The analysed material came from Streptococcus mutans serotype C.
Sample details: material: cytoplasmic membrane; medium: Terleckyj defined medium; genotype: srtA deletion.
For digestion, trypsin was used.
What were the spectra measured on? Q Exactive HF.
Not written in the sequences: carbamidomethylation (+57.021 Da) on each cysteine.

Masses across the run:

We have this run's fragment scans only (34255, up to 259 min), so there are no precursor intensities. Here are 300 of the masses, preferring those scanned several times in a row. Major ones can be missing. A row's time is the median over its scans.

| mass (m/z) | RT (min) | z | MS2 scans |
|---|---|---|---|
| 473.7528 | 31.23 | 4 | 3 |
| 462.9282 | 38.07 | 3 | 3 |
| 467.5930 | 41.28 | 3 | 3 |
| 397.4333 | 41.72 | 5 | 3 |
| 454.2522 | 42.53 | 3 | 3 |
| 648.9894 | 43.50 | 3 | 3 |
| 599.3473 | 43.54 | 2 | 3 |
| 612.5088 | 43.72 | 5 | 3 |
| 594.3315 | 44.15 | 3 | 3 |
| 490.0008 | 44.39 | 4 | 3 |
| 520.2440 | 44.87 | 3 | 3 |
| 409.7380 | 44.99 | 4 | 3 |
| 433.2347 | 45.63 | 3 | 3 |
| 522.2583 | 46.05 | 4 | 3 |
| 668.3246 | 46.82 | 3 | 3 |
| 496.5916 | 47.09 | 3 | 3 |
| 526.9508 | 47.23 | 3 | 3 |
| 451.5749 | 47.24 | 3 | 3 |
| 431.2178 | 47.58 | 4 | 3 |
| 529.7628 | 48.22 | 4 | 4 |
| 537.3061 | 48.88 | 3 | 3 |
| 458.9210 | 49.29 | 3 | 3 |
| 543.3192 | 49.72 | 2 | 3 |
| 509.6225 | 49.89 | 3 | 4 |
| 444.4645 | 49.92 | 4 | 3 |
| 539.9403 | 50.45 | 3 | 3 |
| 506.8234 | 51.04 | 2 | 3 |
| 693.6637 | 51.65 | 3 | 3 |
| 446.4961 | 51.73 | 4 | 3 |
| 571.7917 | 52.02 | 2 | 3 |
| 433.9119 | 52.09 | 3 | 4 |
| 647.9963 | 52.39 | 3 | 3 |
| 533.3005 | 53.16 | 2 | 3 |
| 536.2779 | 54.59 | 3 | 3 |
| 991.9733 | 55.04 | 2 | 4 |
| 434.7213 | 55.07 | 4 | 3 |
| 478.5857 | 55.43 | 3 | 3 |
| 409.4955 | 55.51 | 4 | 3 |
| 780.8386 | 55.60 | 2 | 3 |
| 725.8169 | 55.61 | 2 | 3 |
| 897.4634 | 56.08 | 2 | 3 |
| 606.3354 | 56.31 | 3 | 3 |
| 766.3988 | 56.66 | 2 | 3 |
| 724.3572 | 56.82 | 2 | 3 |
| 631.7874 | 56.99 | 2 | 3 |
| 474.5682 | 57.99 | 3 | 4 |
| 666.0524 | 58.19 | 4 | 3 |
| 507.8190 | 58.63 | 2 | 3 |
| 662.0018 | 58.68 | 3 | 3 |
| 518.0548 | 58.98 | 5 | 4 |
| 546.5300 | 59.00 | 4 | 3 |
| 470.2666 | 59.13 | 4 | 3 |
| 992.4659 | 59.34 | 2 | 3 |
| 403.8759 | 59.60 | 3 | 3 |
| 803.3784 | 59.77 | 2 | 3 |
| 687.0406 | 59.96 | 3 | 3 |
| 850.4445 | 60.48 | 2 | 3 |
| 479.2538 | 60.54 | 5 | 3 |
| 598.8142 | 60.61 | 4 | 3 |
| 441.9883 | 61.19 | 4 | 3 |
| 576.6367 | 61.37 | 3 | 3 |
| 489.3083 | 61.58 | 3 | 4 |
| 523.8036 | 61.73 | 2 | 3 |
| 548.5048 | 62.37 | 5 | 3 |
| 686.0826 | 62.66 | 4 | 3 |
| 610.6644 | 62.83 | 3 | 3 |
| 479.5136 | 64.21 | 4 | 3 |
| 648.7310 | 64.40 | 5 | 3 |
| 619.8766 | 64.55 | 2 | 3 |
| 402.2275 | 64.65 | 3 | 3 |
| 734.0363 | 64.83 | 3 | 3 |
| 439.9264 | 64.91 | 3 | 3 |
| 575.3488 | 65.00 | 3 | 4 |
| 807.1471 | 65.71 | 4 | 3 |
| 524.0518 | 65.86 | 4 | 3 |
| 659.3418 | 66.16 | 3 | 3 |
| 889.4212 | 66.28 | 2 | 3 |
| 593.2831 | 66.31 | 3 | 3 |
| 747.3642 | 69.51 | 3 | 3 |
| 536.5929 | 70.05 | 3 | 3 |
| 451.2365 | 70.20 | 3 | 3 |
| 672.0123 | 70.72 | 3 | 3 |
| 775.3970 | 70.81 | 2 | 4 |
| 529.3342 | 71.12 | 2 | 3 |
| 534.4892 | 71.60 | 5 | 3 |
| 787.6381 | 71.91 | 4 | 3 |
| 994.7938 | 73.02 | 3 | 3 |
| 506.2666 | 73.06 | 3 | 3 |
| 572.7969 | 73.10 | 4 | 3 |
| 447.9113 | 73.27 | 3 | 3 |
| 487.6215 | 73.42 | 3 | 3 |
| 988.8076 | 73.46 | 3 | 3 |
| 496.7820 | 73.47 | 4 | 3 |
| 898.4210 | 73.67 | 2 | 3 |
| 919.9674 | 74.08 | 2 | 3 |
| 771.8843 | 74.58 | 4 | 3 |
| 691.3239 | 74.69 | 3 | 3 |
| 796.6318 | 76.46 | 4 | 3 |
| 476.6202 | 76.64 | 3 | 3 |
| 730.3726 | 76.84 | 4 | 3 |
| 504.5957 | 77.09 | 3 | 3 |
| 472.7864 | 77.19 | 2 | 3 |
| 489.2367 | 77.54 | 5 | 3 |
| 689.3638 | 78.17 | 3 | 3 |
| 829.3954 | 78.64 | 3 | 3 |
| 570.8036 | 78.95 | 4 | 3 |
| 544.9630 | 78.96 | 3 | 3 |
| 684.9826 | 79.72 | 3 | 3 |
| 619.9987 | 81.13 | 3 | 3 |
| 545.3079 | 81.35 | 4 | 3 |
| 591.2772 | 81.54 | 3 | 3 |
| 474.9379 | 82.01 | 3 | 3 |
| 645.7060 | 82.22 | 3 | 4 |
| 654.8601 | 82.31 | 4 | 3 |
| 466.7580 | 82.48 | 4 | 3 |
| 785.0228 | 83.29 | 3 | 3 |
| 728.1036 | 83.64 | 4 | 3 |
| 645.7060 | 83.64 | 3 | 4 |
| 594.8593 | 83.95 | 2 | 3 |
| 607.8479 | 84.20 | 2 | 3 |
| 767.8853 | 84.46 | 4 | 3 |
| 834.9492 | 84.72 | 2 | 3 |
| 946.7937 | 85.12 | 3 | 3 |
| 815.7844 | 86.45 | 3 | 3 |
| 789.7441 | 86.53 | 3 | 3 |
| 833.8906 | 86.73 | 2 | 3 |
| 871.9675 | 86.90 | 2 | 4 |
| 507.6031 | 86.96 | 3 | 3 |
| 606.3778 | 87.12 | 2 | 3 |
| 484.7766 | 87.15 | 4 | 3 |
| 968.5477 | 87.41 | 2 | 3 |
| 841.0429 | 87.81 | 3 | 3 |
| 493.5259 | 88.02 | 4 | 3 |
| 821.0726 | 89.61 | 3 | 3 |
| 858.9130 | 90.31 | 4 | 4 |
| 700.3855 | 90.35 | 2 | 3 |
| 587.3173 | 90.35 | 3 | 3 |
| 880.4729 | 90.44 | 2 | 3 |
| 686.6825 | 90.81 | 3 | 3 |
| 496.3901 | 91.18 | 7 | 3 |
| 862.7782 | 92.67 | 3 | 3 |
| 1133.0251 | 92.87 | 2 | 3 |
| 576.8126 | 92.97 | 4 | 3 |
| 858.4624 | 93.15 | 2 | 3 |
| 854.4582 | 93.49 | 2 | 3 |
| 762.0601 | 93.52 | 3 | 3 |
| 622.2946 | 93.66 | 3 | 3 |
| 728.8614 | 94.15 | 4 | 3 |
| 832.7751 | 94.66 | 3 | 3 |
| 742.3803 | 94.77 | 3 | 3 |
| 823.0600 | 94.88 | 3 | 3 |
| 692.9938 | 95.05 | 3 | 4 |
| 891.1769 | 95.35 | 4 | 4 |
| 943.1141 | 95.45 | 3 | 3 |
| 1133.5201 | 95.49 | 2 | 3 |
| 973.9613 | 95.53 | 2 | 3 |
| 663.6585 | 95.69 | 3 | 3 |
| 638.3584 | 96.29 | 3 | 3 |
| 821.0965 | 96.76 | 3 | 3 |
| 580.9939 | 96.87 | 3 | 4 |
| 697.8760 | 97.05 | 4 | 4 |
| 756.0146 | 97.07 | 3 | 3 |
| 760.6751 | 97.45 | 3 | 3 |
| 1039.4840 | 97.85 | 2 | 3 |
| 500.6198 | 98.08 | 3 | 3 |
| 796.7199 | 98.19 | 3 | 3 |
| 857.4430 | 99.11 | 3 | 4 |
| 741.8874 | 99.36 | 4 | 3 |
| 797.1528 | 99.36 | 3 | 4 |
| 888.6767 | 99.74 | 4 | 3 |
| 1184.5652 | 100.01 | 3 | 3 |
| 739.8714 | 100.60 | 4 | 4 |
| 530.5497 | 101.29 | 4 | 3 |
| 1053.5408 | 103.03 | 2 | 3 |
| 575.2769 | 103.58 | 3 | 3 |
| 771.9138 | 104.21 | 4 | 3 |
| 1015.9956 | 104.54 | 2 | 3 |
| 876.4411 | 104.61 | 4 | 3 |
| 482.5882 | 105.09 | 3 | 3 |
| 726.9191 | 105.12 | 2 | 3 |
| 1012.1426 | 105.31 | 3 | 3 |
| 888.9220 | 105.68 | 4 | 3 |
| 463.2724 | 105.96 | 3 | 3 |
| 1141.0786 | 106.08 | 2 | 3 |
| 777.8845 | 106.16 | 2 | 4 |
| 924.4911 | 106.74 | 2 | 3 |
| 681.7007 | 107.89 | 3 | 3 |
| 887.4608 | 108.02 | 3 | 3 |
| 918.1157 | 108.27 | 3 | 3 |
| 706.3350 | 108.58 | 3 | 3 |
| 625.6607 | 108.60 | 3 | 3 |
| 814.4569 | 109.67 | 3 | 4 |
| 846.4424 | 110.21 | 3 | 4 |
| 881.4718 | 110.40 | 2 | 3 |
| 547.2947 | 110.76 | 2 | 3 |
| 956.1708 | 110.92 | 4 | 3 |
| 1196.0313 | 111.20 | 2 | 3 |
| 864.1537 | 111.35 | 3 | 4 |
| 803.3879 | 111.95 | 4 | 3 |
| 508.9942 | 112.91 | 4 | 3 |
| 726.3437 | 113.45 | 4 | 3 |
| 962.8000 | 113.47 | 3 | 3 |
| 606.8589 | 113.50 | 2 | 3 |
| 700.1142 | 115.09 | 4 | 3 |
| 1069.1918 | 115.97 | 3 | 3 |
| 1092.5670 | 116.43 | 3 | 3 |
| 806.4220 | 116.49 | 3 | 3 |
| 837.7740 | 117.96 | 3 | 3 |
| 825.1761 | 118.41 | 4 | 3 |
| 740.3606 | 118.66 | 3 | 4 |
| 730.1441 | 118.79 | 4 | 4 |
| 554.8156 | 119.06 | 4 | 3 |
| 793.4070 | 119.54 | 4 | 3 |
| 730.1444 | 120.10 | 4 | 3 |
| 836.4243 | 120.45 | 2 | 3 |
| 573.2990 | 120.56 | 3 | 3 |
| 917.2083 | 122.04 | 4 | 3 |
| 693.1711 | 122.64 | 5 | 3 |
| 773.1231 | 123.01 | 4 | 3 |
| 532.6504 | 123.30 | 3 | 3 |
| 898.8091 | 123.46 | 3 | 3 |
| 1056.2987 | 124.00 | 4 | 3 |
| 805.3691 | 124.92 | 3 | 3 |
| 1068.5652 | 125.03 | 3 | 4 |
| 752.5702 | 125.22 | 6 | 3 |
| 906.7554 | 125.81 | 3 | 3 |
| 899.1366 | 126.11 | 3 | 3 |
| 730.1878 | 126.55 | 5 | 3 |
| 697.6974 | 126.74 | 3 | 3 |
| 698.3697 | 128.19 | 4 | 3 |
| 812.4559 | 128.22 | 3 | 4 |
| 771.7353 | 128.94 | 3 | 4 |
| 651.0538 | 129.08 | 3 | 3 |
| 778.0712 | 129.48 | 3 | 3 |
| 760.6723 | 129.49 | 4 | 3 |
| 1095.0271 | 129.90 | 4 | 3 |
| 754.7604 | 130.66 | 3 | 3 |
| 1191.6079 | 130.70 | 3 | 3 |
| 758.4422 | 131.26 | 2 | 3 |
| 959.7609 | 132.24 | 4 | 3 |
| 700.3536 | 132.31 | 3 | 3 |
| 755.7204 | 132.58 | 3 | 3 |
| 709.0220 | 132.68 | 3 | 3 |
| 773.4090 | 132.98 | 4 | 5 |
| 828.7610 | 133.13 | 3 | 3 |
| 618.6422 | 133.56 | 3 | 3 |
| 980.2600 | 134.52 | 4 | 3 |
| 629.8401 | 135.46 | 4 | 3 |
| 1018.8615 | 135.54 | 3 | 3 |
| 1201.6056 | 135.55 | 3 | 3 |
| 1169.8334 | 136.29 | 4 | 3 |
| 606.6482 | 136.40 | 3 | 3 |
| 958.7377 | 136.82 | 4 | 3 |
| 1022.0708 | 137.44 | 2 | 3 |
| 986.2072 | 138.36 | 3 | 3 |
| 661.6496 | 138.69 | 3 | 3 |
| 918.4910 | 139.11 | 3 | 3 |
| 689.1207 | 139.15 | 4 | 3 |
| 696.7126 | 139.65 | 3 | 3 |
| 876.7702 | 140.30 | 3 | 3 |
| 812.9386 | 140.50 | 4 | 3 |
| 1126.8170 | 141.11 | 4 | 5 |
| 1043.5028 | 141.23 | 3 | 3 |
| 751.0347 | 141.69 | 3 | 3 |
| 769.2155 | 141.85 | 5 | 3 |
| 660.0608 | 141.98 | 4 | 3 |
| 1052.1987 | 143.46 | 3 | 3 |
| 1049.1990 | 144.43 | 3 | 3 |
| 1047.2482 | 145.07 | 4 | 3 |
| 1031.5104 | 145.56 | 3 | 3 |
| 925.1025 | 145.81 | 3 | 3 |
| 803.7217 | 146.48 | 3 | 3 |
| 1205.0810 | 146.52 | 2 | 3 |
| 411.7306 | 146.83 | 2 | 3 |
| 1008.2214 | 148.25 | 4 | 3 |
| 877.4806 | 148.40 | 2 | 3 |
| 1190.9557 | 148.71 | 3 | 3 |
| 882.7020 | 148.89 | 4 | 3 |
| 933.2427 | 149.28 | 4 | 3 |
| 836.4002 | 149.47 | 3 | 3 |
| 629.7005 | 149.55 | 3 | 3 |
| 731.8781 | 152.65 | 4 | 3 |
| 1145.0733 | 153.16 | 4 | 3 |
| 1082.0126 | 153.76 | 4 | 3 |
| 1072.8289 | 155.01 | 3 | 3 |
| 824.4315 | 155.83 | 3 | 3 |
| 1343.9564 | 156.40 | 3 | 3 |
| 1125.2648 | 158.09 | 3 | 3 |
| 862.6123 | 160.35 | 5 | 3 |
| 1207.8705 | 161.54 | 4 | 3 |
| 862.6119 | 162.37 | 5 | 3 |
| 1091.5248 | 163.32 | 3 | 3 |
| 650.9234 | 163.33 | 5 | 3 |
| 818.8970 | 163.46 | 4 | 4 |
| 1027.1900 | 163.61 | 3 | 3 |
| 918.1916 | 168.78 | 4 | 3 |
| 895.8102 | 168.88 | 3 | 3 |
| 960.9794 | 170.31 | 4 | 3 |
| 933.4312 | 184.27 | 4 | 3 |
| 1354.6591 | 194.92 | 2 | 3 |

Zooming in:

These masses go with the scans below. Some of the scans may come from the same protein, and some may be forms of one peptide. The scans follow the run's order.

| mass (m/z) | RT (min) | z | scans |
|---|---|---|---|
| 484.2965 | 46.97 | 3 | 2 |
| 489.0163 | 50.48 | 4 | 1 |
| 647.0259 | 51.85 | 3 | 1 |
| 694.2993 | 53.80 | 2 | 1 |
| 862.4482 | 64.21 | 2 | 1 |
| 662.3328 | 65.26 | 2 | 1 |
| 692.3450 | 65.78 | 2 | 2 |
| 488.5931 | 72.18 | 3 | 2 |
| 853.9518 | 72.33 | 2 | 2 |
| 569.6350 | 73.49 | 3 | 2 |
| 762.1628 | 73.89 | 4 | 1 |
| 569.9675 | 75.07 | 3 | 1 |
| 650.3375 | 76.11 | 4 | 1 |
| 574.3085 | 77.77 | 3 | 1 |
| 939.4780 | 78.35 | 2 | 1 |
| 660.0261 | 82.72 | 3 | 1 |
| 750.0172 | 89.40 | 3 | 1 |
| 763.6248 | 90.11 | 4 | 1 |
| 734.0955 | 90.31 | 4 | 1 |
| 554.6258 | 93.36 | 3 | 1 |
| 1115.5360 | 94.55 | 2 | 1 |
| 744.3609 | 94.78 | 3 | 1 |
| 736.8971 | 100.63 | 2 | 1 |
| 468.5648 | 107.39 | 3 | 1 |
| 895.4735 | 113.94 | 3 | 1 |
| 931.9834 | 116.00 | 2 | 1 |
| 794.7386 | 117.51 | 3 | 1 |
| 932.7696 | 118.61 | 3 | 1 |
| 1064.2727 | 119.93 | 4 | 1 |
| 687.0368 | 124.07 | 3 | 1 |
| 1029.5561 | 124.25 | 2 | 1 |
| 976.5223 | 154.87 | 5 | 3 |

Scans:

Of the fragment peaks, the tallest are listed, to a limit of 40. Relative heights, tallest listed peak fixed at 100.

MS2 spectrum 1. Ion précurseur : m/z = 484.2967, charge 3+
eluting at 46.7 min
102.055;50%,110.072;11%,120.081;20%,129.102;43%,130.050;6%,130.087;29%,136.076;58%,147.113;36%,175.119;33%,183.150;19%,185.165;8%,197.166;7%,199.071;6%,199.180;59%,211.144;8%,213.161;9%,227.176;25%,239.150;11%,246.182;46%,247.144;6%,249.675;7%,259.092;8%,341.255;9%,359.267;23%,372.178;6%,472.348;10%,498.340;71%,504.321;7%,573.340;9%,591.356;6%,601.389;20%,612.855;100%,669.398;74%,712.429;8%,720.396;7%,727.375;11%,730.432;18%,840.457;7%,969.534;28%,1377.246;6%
Proposed peptides:
* ILVRPSGTEPLLR, 0.90
Peak identities: y(11) 2+ (612.855); y(12) 2+ (669.398); y(4) (498.340); a(2) (199.180); immonium E (102.055); y(1) (175.119); y(9) (969.534); b(2) (227.176); internal PL-CO (183.150); b(11)-H2O 2+ (573.340); internal LV (213.161); internal PL (211.144); internal LV-CO (185.165); y(4) 2+ (249.675)

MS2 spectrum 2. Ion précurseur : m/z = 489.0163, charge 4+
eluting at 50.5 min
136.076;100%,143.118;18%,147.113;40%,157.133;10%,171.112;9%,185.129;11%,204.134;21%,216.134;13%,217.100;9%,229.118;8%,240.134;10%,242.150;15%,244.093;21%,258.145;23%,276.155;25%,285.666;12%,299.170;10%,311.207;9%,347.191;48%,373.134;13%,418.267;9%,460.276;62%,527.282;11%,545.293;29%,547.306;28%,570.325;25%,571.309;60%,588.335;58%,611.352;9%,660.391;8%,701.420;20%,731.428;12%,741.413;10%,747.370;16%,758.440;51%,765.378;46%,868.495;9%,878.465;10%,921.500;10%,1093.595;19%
Proposed peptides:
* FDQEVIKPQHAIETIGK, 0.99
Peak identities: y(1) (147.113); y(5) (547.306); y(2) (204.134); y(10) (1093.595); y(7) (731.428); y(11) 2+ (611.352); y(4) (418.267); y(8) (868.495); y(6) (660.391)
Further peaks fit a co-eluting peptide: SKLSEYGLQLAEK, 3+, precursor 489.27. Ions: b(2) (216.134); y(2) (276.155); y(3) (347.191); y(4) (460.276); b(5) (545.293); y(5) (588.335); y(6) (701.420); y(7) (758.440); b(7) (765.378); b(8) (878.465); y(8) (921.500)

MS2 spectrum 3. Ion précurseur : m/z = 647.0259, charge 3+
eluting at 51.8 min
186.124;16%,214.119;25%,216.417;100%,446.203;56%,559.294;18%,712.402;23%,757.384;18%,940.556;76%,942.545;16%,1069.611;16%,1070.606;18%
Proposed peptides:
* IPGYQPTIEPNNLQVKK, 0.90
Peak identities: y(8) (940.556); internal PGYQ (446.203); b(5) (559.294); b(7) (757.384); y(9) 13C (1070.606); y(9) (1069.611)

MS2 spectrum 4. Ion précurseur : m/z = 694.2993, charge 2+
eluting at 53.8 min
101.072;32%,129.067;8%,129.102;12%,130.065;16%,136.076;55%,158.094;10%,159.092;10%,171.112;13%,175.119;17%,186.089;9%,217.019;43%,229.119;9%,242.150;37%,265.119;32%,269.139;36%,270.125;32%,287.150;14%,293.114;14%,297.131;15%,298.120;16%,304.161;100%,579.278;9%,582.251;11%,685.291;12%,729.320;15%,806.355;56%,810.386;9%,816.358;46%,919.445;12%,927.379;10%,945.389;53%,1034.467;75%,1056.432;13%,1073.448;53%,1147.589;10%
Proposed peptides:
* QWQESFYDER, 0.99
Peak identities: y(2) (304.161); b(6) (806.355); immonium Y (136.076); y(7) (945.389); y(8) (1073.448); y(6) (816.358); a(1) (101.072); y(1) (175.119); b(2)-NH3 (298.120); y(5) (729.320); b(2)-H2O (297.131); a(2) (287.150); y(8)-NH3 (1056.432); precursor-H2O 2+ (685.291); y(4) (582.251); y(7)-H2O (927.379); immonium W (159.092); y(1)-NH3 (158.094)

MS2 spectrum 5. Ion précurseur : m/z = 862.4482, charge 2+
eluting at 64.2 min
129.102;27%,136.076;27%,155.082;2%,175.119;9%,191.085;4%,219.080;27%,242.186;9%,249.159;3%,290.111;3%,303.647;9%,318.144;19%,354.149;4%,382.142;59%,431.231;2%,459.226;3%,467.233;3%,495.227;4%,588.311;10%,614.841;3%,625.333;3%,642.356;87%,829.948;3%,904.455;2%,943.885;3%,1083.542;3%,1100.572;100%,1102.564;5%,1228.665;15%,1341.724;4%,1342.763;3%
Proposed peptides:
* M[Oxidation]AYLKPVFDPIQER with an M+1 precursor, 0.99
Peak identities: y(9) (1100.572); y(5) (642.356); b(3) (382.142); b(2) (219.080); immonium Y (136.076); b(3)-CH4SO (318.144); y(10) (1228.665); internal LK (242.186); y(1) (175.119); a(2) (191.085); a(3) (354.149); b(4) (495.227); a(4) (467.233); y(5)-NH3 (625.333); internal PVFD (459.226); y(9)-NH3 (1083.542); y(10) 2+ (614.841); precursor-CH4SO 2+ (829.948); b(2)-CH4SO (155.082); y(7) (904.455); b(4)-CH4SO (431.231)

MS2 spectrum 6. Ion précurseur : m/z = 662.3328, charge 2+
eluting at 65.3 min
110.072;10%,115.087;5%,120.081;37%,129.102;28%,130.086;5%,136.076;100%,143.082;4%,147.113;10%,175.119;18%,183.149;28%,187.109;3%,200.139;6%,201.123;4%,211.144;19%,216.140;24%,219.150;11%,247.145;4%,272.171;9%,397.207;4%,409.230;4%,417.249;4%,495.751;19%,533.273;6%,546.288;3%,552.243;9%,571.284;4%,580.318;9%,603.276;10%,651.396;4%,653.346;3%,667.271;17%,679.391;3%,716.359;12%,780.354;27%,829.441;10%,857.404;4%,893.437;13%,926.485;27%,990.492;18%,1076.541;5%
Proposed peptides:
* LGYPLLDEM[Oxidation]TR, 0.99
Peak identities: immonium Y (136.076); internal PL-CO (183.149); y(6) (780.354); internal PL (211.144); y(8) 2+ (495.751); y(8) (990.492); y(1) (175.119); y(5) (667.271); y(7) (893.437); y(6)-CH4SO (716.359); y(5)-CH4SO (603.276); y(7)-CH4SO (829.441); y(4) (552.243)

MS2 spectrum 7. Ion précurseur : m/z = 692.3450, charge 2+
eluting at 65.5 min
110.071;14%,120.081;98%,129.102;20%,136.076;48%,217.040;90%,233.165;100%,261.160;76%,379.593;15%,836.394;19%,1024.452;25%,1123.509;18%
Proposed peptides:
* FLVSTGSDLEGMK, 0.90
Peak identities: a(2) (233.165); immonium F (120.081); b(2) (261.160); y(10) (1024.452); y(1)-H2O (129.102); y(8) (836.394); y(11) (1123.509)

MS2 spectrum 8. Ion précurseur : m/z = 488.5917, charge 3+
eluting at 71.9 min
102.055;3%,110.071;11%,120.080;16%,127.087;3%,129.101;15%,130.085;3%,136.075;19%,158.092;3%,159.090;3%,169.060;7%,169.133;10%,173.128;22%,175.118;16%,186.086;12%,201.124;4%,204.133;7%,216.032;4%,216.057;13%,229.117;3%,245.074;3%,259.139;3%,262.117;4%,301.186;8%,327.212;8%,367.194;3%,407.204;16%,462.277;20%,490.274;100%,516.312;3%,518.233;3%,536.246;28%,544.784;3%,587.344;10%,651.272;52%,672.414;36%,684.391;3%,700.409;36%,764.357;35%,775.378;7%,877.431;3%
Proposed peptides:
* RLGYPLLDEMTR, 0.99
Peak identities: b(4) (490.274); y(5) (651.272); a(6) (672.414); b(6) (700.409); y(6) (764.357); y(4) (536.246); a(4) (462.277); immonium Y (136.075); y(1) (175.118); y(3) (407.204); b(3) (327.212); internal LD-CO (201.124); internal DE (245.074); y(4)-H2O (518.233); immonium E (102.055); b(2)-NH3 2+ (127.087); internal LD (229.117); y(1)-NH3 (158.092); y(2)-NH3 (259.139); y(7) (877.431)

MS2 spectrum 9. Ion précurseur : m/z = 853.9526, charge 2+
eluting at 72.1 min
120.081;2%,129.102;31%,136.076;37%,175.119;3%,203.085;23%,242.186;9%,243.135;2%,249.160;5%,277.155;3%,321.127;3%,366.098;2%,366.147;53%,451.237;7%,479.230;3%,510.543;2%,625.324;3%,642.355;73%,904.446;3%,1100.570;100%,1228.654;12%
Proposed peptides:
* MAYLKPVFDPIQER, 0.99
Peak identities: y(9) (1100.570); y(5) (642.355); b(3) (366.147); immonium Y (136.076); b(2) (203.085); y(10) (1228.654); internal LK (242.186); a(4) (451.237); internal YL-CO (249.160); y(7) (904.446); b(4) (479.230); y(1) (175.119); y(5)-NH3 (625.324); internal YL (277.155); immonium F (120.081)

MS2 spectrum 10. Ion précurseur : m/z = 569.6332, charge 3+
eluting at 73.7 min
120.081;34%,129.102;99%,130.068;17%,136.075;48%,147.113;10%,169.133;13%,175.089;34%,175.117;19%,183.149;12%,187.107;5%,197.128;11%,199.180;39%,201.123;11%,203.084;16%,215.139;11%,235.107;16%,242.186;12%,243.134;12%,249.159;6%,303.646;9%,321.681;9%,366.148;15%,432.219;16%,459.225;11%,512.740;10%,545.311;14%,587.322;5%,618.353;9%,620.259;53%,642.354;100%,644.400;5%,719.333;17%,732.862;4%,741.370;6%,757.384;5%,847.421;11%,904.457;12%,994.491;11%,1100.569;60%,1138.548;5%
The same neutral mass as scan 9, at another charge, but 2 min later. Shared peaks include scan 9's b(2), b(3), y(1), y(5), y(7) and y(9).
Proposed peptides:
* MAYLKPVFDPIQER, 0.99
Peak identities: y(5) (642.354); y(9) (1100.569); immonium Y (136.075); a(2) (175.089); immonium F (120.081); y(1) (175.117); y(3) (432.219); internal AY (235.107); b(2) (203.084); b(3) (366.148); y(4) (545.311); internal PV-CO (169.133); y(7) (904.457); internal LK (242.186); internal PV (197.128); internal PVFD (459.225); y(5) 2+ (321.681); y(6) (757.384)

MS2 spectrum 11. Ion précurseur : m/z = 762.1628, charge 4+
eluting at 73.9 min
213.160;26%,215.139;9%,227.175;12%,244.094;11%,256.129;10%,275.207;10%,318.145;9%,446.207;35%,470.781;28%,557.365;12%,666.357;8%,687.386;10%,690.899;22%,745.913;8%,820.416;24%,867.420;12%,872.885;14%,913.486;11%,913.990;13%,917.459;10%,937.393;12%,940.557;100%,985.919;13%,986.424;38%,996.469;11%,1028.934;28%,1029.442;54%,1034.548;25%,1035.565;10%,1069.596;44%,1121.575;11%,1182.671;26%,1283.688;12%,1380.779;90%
Proposed peptides:
* VSSFNETTIKIPGYQPTIEPNNLQVKK, 0.60
Peak identities: y(8) (940.557); y(12) (1380.779); y(9) (1069.596); y(8) 2+ (470.781); y(10) (1182.671); y(12) 2+ (690.899); y(16) 2+ 13C (913.990); internal NE (244.094); y(16) 2+ (913.486); b(3)-H2O (256.129); y(2) (275.207); internal PGY (318.145); internal TI (215.139); internal PNNLQV (666.357); y(13)-H2O 2+ (745.913)

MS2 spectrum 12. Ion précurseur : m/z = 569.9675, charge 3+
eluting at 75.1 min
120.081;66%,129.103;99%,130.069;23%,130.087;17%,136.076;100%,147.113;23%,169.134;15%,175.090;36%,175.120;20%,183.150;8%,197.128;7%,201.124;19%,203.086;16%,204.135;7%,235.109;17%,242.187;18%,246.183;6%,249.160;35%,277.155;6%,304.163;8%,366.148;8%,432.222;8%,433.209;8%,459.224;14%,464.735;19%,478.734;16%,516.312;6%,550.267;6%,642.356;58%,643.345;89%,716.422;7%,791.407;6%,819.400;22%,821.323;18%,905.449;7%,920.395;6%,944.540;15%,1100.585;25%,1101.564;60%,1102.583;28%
Relative to scan 9, this peptide measures about 0.99 Da heavier. Shared peaks include that scan's b(2), b(3) and y(1). Moved by the same mass: scan 9's y(5) to 643.345, y(7) to 905.449, y(9) to 1101.564.
Proposed peptides:
* MAYLKPVFDPIQ[Deamidated]ER, 0.55
* MAYLKPVFDPIQER with an M+1 precursor, 0.40
A deamidated peptide is hard to tell from a heavier isotope of the unmodified one.
Peak identities (first sequence): immonium Y (136.076); y(5) (643.345); immonium F (120.081); y(9) (1101.564); a(2) (175.090); internal YL-CO (249.160); y(1) (175.120); internal LK (242.187); internal AY (235.109); b(2) (203.086); internal PV-CO (169.134); internal PVFD (459.224); b(3) (366.148); y(2) (304.163); y(3) (433.209); internal PV (197.128); y(7) (905.449); internal YL (277.155)

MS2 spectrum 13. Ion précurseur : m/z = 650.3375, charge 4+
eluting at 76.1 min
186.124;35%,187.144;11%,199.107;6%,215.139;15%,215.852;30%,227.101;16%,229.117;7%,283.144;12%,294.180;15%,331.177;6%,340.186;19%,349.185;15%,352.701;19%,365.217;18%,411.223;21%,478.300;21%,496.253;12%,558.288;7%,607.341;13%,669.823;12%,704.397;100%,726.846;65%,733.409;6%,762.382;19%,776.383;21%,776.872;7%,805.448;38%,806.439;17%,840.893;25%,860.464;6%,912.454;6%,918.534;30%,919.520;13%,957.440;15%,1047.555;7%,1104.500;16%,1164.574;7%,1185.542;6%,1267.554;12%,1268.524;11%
Proposed peptides:
* GKYFGTDGVRGEANVELTPELAFK, 0.99
Peak identities: y(6) (704.397); b(14) 2+ (726.846); y(7) (805.448); b(2) (186.124); y(8) (918.534); b(16) 2+ (840.893); internal PELA (411.223); b(15) 2+ (776.383); y(4) (478.300); y(6) 2+ (352.701); internal PEL (340.186); y(3) (365.217); internal PE (227.101); y(2) (294.180); internal LT (215.139); b(3) (349.185); y(5) (607.341); b(4) (496.253); b(13) 2+ (669.823); internal LT-CO (187.144); internal PELAF (558.288); internal VE (229.117); y(9) (1047.555); internal TP (199.107); b(3)-H2O (331.177)

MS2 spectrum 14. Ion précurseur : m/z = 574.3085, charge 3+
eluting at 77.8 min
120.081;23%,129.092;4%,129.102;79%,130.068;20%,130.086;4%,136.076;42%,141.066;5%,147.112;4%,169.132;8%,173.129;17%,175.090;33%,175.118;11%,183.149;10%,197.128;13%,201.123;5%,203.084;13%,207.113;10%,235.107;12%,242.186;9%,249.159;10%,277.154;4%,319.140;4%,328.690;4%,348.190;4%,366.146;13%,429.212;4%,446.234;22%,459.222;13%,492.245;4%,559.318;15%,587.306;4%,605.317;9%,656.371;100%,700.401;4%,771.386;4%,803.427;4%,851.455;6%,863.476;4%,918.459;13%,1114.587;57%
Compared with scan 9, this peptide measures about 14.01 Da heavier. Shared peaks include that scan's b(2), b(3) and y(1). Shifted by that mass: scan 9's y(5) to 656.371, y(7) to 918.459, y(9) to 1114.587.
Proposed peptides:
* MAYLKPVFDPIQE[Methyl]R, 0.90
Peak identities: y(5) (656.371); y(9) (1114.587); immonium Y (136.076); a(2) (175.090); immonium F (120.081); y(3) (446.234); y(4) (559.318); b(2) (203.084); internal PV (197.128); b(3) (366.146); y(7) (918.459); internal PVFD (459.222); internal AY (235.107); y(1) (175.118); internal YL-CO (249.159); internal AY-CO (207.113); internal LK (242.186); internal PV-CO (169.132); y(3)-NH3 (429.212); internal AYL (348.190); y(5) 2+ (328.690); internal YL (277.154)

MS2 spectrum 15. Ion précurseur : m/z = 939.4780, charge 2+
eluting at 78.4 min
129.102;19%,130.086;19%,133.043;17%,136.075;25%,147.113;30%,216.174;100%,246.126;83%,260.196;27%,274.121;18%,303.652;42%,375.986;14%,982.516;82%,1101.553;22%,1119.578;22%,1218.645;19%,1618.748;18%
Proposed peptides:
* CLEGSLVHPAYDYILK, 0.90
Peak identities: a(2) (246.126); y(8) (982.516); y(1) (147.113); y(2) (260.196); immonium Y (136.075); y(9) (1119.578); y(1)-NH3 (130.086); y(1)-H2O (129.102); y(10) (1218.645); b(14) (1618.748); b(2) (274.121); a(1) (133.043)

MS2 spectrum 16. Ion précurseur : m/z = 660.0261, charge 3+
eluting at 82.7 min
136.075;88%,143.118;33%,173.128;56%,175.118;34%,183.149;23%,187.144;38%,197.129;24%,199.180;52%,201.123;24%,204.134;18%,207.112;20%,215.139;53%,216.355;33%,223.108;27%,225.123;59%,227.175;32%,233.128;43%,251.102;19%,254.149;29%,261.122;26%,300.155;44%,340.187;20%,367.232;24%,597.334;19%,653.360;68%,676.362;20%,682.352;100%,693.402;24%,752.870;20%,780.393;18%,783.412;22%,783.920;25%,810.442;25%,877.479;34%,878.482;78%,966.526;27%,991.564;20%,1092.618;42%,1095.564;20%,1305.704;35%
Proposed peptides:
* ELGIPYPLEGVKPPTPDR, 0.90
Peak identities: y(6) (682.352); immonium Y (136.075); y(12) 2+ (653.360); b(2)-H2O (225.123); a(2) (215.139); b(3) (300.155); internal PY-CO (233.128); y(12) (1305.704); y(1) (175.118); y(9) (966.526); internal PY (261.122); y(14) 2+ 13C (783.920); y(7) (810.442); y(14) 2+ (783.412); internal PLE (340.187); y(10) (1095.564)

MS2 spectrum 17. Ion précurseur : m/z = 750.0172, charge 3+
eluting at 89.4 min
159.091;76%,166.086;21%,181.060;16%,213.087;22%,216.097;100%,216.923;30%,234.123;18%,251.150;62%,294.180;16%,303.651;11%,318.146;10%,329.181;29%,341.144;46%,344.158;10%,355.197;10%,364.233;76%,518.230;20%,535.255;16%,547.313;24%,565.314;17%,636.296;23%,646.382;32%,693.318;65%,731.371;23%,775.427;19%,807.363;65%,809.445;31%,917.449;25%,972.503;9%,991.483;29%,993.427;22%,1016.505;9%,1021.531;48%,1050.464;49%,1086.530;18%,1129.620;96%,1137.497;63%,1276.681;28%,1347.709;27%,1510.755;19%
Proposed peptides:
* VM[Oxidation]AEAPSTEEVN[Deamidated]YYVDTIAK with an M+1 precursor, 0.80
* VM[Oxidation]AEAPSTEEVNYYVDTIAK with an M+2 precursor, 0.05
A deamidated peptide is hard to tell from a heavier isotope of the unmodified one.
Peak identities (first sequence): y(6) (646.382); y(7) (809.445); y(5) (547.313); b(5) (518.230); y(9)-H2O 2+ (535.255); b(3) (318.146); y(8) (972.503)

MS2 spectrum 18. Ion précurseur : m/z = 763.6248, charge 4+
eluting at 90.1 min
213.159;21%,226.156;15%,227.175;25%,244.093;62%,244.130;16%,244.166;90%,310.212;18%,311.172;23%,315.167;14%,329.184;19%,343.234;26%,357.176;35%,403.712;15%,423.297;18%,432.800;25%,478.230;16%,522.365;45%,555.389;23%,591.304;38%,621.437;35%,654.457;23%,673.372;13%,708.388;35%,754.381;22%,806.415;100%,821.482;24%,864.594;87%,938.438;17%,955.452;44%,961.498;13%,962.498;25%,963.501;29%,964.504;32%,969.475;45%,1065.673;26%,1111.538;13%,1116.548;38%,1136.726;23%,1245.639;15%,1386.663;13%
Proposed peptides:
* GDAIIITDVGQHQMWAAQFYPYKNER, 0.60
Peak identities: y(6) (806.415); b(3) (244.093); y(7) (969.475); y(8) (1116.548); b(4) (357.176); a(4) (329.184); y(6) 2+ (403.712); y(11) (1386.663)

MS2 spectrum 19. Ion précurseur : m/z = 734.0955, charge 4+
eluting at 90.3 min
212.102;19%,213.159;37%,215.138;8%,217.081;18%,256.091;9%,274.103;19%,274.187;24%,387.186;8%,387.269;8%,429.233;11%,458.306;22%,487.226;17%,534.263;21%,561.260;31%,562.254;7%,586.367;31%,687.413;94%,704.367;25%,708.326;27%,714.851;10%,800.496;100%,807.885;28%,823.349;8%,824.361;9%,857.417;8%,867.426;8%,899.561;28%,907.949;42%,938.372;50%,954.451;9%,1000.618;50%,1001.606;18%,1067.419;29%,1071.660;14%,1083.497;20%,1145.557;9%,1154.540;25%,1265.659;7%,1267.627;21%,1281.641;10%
Proposed peptides:
* RSESTFDDEPNFQLLAESYGISHYK, 0.99
Peak identities: b(8) (938.372); b(5) (561.260); b(9) (1067.419); b(6) (708.326); y(6) (704.367); y(10) (1154.540); y(4) (534.263); y(11) (1267.627); y(9) (1083.497); internal PNFQ (487.226); y(8) (954.451); b(7) (823.349); y(7) (867.426)

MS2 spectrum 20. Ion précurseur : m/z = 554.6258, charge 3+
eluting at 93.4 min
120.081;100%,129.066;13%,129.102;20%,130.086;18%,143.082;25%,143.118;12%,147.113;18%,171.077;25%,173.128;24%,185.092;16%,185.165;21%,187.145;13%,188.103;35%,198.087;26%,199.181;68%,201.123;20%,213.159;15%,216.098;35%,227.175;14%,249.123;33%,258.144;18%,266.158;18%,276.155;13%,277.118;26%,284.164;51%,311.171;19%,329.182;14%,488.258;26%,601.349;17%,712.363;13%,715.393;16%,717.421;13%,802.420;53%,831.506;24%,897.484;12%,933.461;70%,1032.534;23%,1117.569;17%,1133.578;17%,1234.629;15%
Proposed peptides:
* NTIVTTVMSNLGFHK, 0.99
Peak identities: immonium F (120.081); y(8) (933.461); y(7) (802.420); b(2) (216.098); a(2) (188.103); b(2)-H2O (198.087); y(4) (488.258); internal VT-CO (173.128); y(9) (1032.534); internal IV-CO (185.165); internal VT (201.123); y(1)-H2O (129.102); b(3)-H2O (311.171); y(1)-NH3 (130.086); y(1) (147.113); y(5) (601.349); y(10) (1133.578); y(6) (715.393); internal IV (213.159); y(11) (1234.629); b(3) (329.182)

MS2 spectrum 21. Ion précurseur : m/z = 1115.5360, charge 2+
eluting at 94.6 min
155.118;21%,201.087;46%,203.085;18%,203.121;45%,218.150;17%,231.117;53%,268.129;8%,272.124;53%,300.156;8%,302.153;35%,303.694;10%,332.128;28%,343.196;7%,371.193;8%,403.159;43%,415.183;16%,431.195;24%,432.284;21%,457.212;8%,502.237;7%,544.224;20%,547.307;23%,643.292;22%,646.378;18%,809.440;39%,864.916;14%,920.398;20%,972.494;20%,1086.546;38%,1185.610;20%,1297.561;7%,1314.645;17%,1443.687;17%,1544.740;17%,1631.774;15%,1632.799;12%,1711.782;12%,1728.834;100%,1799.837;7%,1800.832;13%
Proposed peptides:
* VMAEAPSTEEVNYYVDTIAK, 0.99
Peak identities: y(15) (1728.834); b(2) (231.117); internal AEA (272.124); internal AE (201.087); a(2) (203.121); y(7) (809.440); y(9) (1086.546); b(3) (302.153); internal MAE (332.128); b(4) (431.195); y(5) (547.307); internal PSTEEV (643.292); y(4) (432.284); y(8) (972.494); y(10) (1185.610); internal PSTEE (544.224); internal MA (203.085); y(6) (646.378); y(11) (1314.645); y(2) (218.150); y(12) (1443.687); y(13) (1544.740); internal PSTE (415.183); y(14) (1631.774); y(15) 2+ (864.916); y(16) 13C (1800.832); y(15)-NH3 (1711.782); b(5) (502.237); y(16) (1799.837)

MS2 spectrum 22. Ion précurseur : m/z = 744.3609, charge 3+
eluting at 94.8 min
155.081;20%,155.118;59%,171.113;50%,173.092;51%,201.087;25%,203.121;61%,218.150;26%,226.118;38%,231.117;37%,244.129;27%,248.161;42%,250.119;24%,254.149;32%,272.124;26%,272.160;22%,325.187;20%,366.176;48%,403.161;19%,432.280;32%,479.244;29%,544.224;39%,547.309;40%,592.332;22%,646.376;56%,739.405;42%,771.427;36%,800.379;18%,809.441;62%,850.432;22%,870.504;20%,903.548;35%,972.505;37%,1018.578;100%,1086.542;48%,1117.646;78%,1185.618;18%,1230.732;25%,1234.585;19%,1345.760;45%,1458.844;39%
Proposed peptides:
* VMAEAPSTEEVNYYVDTIAK with an M+1 precursor, 0.90
Peak identities: y(7) (809.441); a(2) (203.121); y(6) (646.376); y(9) (1086.542); y(5) (547.309); internal PSTEE (544.224); b(2) (231.117); y(8) (972.505); y(4) (432.280); y(2) (218.150); internal AEA (272.124); y(10) (1185.618)

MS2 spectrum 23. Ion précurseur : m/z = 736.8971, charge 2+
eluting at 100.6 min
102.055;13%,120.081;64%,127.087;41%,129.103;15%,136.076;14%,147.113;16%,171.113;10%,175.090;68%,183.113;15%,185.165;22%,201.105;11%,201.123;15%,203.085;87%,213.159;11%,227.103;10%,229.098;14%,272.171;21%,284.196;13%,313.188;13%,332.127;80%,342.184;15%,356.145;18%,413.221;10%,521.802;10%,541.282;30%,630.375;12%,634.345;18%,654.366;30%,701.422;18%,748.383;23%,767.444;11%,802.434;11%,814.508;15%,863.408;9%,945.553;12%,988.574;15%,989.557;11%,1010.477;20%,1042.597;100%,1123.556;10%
Proposed peptides:
* AMEVPMIAQIIEK, 0.99
Peak identities: y(9) (1042.597); b(2) (203.085); b(3) (332.127); a(2) (175.090); internal PMIAQ (541.282); internal PMIAQI (654.366); y(6) (701.422); y(1) (147.113); y(1)-H2O (129.103); internal PMI (342.184); y(7) (814.508); immonium E (102.055); internal IAQ (313.188); y(8) (945.553); y(9) 2+ (521.802); internal PMIA (413.221)
Further peaks fit a co-eluting peptide: VIFTDGGQFLEDGSPEEIFDNPQHPR, 4+, precursor 736.85. Ions: b(2) (213.159); y(2) (272.171); y(5) (634.345); y(6) (748.383); y(7) (863.408); y(8) (1010.477)

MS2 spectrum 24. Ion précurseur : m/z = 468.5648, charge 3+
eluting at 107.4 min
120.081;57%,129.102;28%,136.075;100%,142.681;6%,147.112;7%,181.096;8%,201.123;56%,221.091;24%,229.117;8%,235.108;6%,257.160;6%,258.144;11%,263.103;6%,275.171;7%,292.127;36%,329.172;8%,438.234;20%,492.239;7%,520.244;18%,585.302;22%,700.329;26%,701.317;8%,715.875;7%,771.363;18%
Proposed peptides:
* DLYGALADFYQK, 0.99
Peak identities: immonium Y (136.075); immonium F (120.081); a(2) (201.123); internal YQ (292.127); y(1)-H2O (129.102); y(5) (700.329); internal YG (221.091); y(4) (585.302); y(3) (438.234); b(5) (520.244); y(6) (771.363); y(2)-NH3 (258.144); b(2) (229.117); y(1) (147.112); y(2) (275.171); internal DF (263.103); internal DF-CO (235.108); y(2)-H2O (257.160)

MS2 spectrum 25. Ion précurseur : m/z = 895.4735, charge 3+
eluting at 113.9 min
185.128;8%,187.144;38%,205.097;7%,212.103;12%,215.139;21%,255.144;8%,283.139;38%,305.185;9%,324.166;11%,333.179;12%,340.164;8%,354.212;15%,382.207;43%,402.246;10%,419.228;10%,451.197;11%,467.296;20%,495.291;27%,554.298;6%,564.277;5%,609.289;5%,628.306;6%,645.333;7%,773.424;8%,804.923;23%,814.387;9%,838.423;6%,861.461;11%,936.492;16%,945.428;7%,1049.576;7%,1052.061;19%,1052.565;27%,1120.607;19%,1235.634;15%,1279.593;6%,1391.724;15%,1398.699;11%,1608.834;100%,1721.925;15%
Proposed peptides:
* TIFGYPGGAVLPLYDAIYKQDNIR, 0.99
Peak identities: y(13) (1608.834); internal PGGAV (382.207); a(2) (187.144); internal PGGA (283.139); y(19) 2+ 13C (1052.565); internal PGGAVL (495.291); y(13) 2+ (804.923); b(2) (215.139); y(19) 2+ (1052.061); y(9) (1120.607); y(7) (936.492); y(14) (1721.925); y(10) (1235.634); internal PGG (212.103); y(11) (1398.699); y(14) 2+ (861.461); b(4) (419.228); y(3) (402.246); y(6) (773.424); internal AI (185.128); internal FG (205.097); y(5) (645.333); y(8) (1049.576); y(5)-NH3 (628.306); b(5)-H2O (564.277)

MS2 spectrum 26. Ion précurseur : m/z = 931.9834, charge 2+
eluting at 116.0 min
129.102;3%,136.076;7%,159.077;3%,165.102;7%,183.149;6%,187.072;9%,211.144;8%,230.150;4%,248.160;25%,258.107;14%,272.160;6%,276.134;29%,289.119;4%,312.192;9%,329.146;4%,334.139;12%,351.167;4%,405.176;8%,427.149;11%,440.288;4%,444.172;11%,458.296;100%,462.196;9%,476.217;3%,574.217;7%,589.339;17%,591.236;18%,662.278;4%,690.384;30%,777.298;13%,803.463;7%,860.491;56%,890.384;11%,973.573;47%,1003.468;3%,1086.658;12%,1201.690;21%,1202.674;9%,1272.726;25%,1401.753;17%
Proposed peptides:
* DAFQEADIIGITMPITK, 0.99
Peak identities: y(4) (458.296); y(8) (860.491); y(9) (973.573); y(6) (690.384); internal FQ (276.134); y(2) (248.160); y(12) (1272.726); y(11) (1201.690); b(5) (591.236); y(5) (589.339); y(13) (1401.753); internal QE (258.107); b(7) (777.298); y(10) (1086.658); b(3) (334.139); internal QEAD (444.172); b(8) (890.384); b(2) (187.072); b(4) (462.196); internal PIT (312.192); internal FQE (405.176); internal PI (211.144); y(7) (803.463); b(5)-NH3 (574.217); internal PI-CO (183.149); internal GIT (272.160); internal QEA (329.146); y(2)-H2O (230.150); b(6) (662.278); y(4)-H2O (440.288); y(1)-H2O (129.102); a(2) (159.077); b(9) (1003.468)

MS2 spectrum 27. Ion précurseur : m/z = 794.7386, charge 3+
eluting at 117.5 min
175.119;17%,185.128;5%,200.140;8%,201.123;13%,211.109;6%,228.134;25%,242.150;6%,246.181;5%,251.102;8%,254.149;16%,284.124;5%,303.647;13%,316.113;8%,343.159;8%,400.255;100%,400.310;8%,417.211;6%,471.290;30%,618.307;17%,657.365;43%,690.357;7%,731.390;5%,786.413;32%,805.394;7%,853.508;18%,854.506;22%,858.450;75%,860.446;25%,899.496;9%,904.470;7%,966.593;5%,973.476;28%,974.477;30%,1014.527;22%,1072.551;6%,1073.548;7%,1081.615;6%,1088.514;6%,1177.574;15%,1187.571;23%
Proposed peptides:
* LASYIQEVDSVYDIEWAPGVK, 0.90
Peak identities: y(4) (400.255); y(6) (657.365); y(7) (786.413); y(5) (471.290); y(17) 2+ (974.477); b(11)-H2O (1187.571); y(9) (1014.527); b(3)-H2O (254.149); y(10) (1177.574); y(8) (899.496); internal SY (251.102); b(7) (805.394); b(8) (904.470); b(4)-H2O (417.211); b(10)-H2O (1088.514); internal IQ (242.150); b(2) (185.128); y(2) (246.181)

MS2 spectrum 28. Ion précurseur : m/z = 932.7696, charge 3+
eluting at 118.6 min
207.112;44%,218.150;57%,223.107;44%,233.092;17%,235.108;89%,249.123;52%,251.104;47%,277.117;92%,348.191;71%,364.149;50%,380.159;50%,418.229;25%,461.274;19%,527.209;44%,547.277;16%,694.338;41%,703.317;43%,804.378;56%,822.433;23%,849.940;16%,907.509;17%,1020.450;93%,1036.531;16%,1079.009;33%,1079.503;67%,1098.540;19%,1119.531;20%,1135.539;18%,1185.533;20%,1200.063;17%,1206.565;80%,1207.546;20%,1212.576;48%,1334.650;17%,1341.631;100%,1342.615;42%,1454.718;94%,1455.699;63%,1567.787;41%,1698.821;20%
Proposed peptides:
* YSFEISNQEMLLENFEKFEAEAK, 0.99
Peak identities: y(11) (1341.631); y(12) (1454.718); internal FE (277.117); internal SF (235.108); y(18) 2+ 13C (1079.503); b(12) (1455.699); y(2) (218.150); internal FE-CO (249.123); internal SFE (364.149); b(3)-H2O (380.159); y(10) (1212.576); b(2) (251.104); internal SF-CO (207.112); a(2) (223.107); b(4) (527.209); b(11) (1342.615); y(13) (1567.787); y(6) (694.338); y(18) 2+ (1079.009); y(4) (418.229); y(7) (822.433); y(14) (1698.821); y(9) (1098.540); y(19) 2+ (1135.539); b(2)-H2O (233.092); y(20) 2+ (1200.063); y(5) (547.277); y(14) 2+ (849.940)

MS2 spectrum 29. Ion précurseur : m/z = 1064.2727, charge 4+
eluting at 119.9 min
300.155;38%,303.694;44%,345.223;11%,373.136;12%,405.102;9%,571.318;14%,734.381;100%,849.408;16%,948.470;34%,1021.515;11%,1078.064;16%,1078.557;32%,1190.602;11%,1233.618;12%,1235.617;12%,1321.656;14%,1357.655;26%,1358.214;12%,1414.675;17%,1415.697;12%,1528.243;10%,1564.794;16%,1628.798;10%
Proposed peptides:
* LADEQ[Deamidated]EAEIEALLDAKEDDLPRPSAQGLGMVVDYPEGLR, 0.25
* LADEQEAEIEALLDAKEDDLPRPSAQGLGMVVDYPEGLR with an M+1 precursor, 0.10
Peak identities (first sequence): y(6) (734.381); b(3) (300.155); y(8) (948.470); y(20) 2+ 13C (1078.557); y(26) 2+ (1414.675); y(20) 2+ (1078.064); y(7) (849.408); y(5) (571.318); y(24) 2+ (1321.656); y(11) (1235.617); y(3) (345.223); y(19) 2+ (1021.515)

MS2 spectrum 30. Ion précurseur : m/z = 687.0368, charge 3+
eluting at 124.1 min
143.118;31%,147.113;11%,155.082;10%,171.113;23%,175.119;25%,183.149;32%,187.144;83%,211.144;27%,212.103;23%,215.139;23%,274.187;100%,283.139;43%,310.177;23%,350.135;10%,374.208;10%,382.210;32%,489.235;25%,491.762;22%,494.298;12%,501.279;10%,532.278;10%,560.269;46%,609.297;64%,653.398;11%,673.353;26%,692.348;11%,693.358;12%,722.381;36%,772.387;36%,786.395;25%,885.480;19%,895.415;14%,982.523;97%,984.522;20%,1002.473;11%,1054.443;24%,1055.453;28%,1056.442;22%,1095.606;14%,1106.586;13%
Proposed peptides:
* TIFGYPGGAVLPLYDAIYK with an M+1 precursor, 0.90
Peak identities: y(8) (982.523); a(2) (187.144); internal PLYDA (560.269); internal PGGA (283.139); y(6) (772.387); internal PGGAV (382.210); internal PLYDAI (673.353); internal PLYD (489.235); b(2) (215.139); y(2) (310.177); internal PGG (212.103); y(8) 2+ (491.762); y(7) (885.480); y(9) (1095.606); y(4) (494.298); y(1) (147.113); internal YDA (350.135); internal PLY (374.208)

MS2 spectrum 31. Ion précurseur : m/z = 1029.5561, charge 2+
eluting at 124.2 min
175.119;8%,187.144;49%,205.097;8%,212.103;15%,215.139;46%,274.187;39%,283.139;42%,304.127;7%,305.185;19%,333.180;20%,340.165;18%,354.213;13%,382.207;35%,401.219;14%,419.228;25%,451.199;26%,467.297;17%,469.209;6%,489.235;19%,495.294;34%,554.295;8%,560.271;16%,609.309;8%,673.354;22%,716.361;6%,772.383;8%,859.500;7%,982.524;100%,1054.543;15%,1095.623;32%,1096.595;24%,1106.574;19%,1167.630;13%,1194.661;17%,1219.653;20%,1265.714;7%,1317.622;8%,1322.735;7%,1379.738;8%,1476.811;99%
Against scan 25, the neutral mass is about 626.30 Da lighter. Shared peaks include that scan's b(2) and b(4). Shifted by that mass: that scan's y(11) to 772.383 (y(6) here), y(13) to 982.524 (y(8) here).
Proposed peptides:
* TIFGYPGGAVLPLYDAIYK, 0.90
Peak identities: y(8) (982.524); y(14) (1476.811); a(2) (187.144); b(2) (215.139); internal PGGA (283.139); internal PGGAV (382.207); internal PGGAVL (495.294); b(4) (419.228); internal PLYDAI (673.354); internal PLYD (489.235); internal PLYDA (560.271); internal PGG (212.103); b(4)-H2O (401.219); internal FG (205.097); y(6) (772.383); y(12) (1322.735); y(11) (1265.714)

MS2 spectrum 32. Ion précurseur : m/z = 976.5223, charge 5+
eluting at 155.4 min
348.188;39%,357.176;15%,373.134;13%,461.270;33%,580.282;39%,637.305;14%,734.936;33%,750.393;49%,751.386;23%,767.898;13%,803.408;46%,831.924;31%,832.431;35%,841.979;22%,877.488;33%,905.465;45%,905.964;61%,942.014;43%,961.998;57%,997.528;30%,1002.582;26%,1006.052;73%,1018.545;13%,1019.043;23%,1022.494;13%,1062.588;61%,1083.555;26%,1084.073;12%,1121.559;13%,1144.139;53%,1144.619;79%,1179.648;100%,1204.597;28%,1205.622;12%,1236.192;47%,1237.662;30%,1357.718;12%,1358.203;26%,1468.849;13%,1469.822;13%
Proposed peptides: no confident match

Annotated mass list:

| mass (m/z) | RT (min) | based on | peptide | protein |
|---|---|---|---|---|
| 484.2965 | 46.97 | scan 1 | ILVRPSGTEPLLR | glmM |
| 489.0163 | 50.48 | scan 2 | FDQEVIKPQHAIETIGK | Acetolactate synthase (A0AAX1K113) |
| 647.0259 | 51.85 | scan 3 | IPGYQPTIEPNNLQVKK | Acetolactate synthase (A0AAX1K113) |
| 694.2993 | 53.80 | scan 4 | QWQESFYDER | Acetolactate synthase (A0AAX1K113) |
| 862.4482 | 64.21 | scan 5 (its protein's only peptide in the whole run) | M[Oxidation]AYLKPVFDPIQER with an M+1 precursor | yidC2 (rests on one peptide) |
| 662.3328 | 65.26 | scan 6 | LGYPLLDEM[Oxidation]TR | glyQ |
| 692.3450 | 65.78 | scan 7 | FLVSTGSDLEGMK | glmM |
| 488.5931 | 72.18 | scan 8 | RLGYPLLDEMTR | glyQ |
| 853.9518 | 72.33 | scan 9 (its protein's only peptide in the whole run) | MAYLKPVFDPIQER | yidC2 (rests on one peptide) |
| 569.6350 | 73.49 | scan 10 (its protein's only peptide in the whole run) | MAYLKPVFDPIQER | yidC2 (rests on one peptide) |
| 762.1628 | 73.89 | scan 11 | VSSFNETTIKIPGYQPTIEPNNLQVKK (uncertain) | Acetolactate synthase (A0AAX1K113), if the peptide is right |
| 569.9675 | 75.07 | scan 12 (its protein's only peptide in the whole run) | MAYLKPVFDPIQ[Deamidated]ER (uncertain) | yidC2 (rests on one peptide) |
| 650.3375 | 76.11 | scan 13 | GKYFGTDGVRGEANVELTPELAFK | glmM |
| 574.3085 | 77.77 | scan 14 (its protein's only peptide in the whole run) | MAYLKPVFDPIQE[Methyl]R | yidC2 (rests on one peptide) |
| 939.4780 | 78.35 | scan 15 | CLEGSLVHPAYDYILK | glyQ |
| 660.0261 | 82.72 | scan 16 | ELGIPYPLEGVKPPTPDR | act |
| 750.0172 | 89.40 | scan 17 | VM[Oxidation]AEAPSTEEVN[Deamidated]YYVDTIAK with an M+1 precursor (uncertain) | glmM |
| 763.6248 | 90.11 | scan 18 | GDAIIITDVGQHQMWAAQFYPYKNER (uncertain) | Acetolactate synthase (A0AAX1K113), if the peptide is right |
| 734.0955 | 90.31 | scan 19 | RSESTFDDEPNFQLLAESYGISHYK | Acetolactate synthase (A0AAX1K113) |
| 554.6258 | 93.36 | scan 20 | NTIVTTVMSNLGFHK | glmM |
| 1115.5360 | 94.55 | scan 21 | VMAEAPSTEEVNYYVDTIAK | glmM |
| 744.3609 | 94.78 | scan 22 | VMAEAPSTEEVNYYVDTIAK with an M+1 precursor | glmM |
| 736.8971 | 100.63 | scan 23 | AMEVPMIAQIIEK | glmM |
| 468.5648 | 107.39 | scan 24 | DLYGALADFYQK | Cysteine hydrolase (A0AAX1K2K7) |
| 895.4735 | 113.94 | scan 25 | TIFGYPGGAVLPLYDAIYKQDNIR | Acetolactate synthase (A0AAX1K113) |
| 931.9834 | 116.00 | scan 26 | DAFQEADIIGITMPITK | Acetolactate synthase (A0AAX1K113) |
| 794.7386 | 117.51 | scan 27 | LASYIQEVDSVYDIEWAPGVK | glyQ |
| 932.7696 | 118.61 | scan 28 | YSFEISNQEMLLENFEKFEAEAK | glyQ |
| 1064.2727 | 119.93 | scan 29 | LADEQ[Deamidated]EAEIEALLDAKEDDLPRPSAQGLGMVVDYPEGLR (only a guess) | glmM, if the peptide is right |
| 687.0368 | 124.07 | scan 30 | TIFGYPGGAVLPLYDAIYK with an M+1 precursor | Acetolactate synthase (A0AAX1K113) |
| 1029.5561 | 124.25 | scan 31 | TIFGYPGGAVLPLYDAIYK | Acetolactate synthase (A0AAX1K113) |
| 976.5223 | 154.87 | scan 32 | no label | - |

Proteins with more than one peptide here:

- Scans 1, 7, 13, 17, 20, 21, 22 and 23: 6 peptides of Phosphoglucosamine mutase (glmM, Q8DTC6). These scans cover residues 2-25, 163-175, 278-292, 386-398 and 409-441 of its 449 residues. Scan 29 may belong here too.
- Scans 2, 3, 4, 19, 25, 26, 30 and 31: 7 peptides of Acetolactate synthase (IGS65_006660, A0AAX1K113). These scans cover residues 27-50, 117-133, 186-202, 365-381 and 481-515 of its 567 residues. Scans 11 and 18 may belong here too.
- Scans 6, 8, 15, 27 and 28: 5 peptides of Glycine--tRNA ligase alpha subunit (glyQ, Q8CWY6). These scans cover residues 168-188, 203-225, 227-242 and 285-296 of its 305 residues.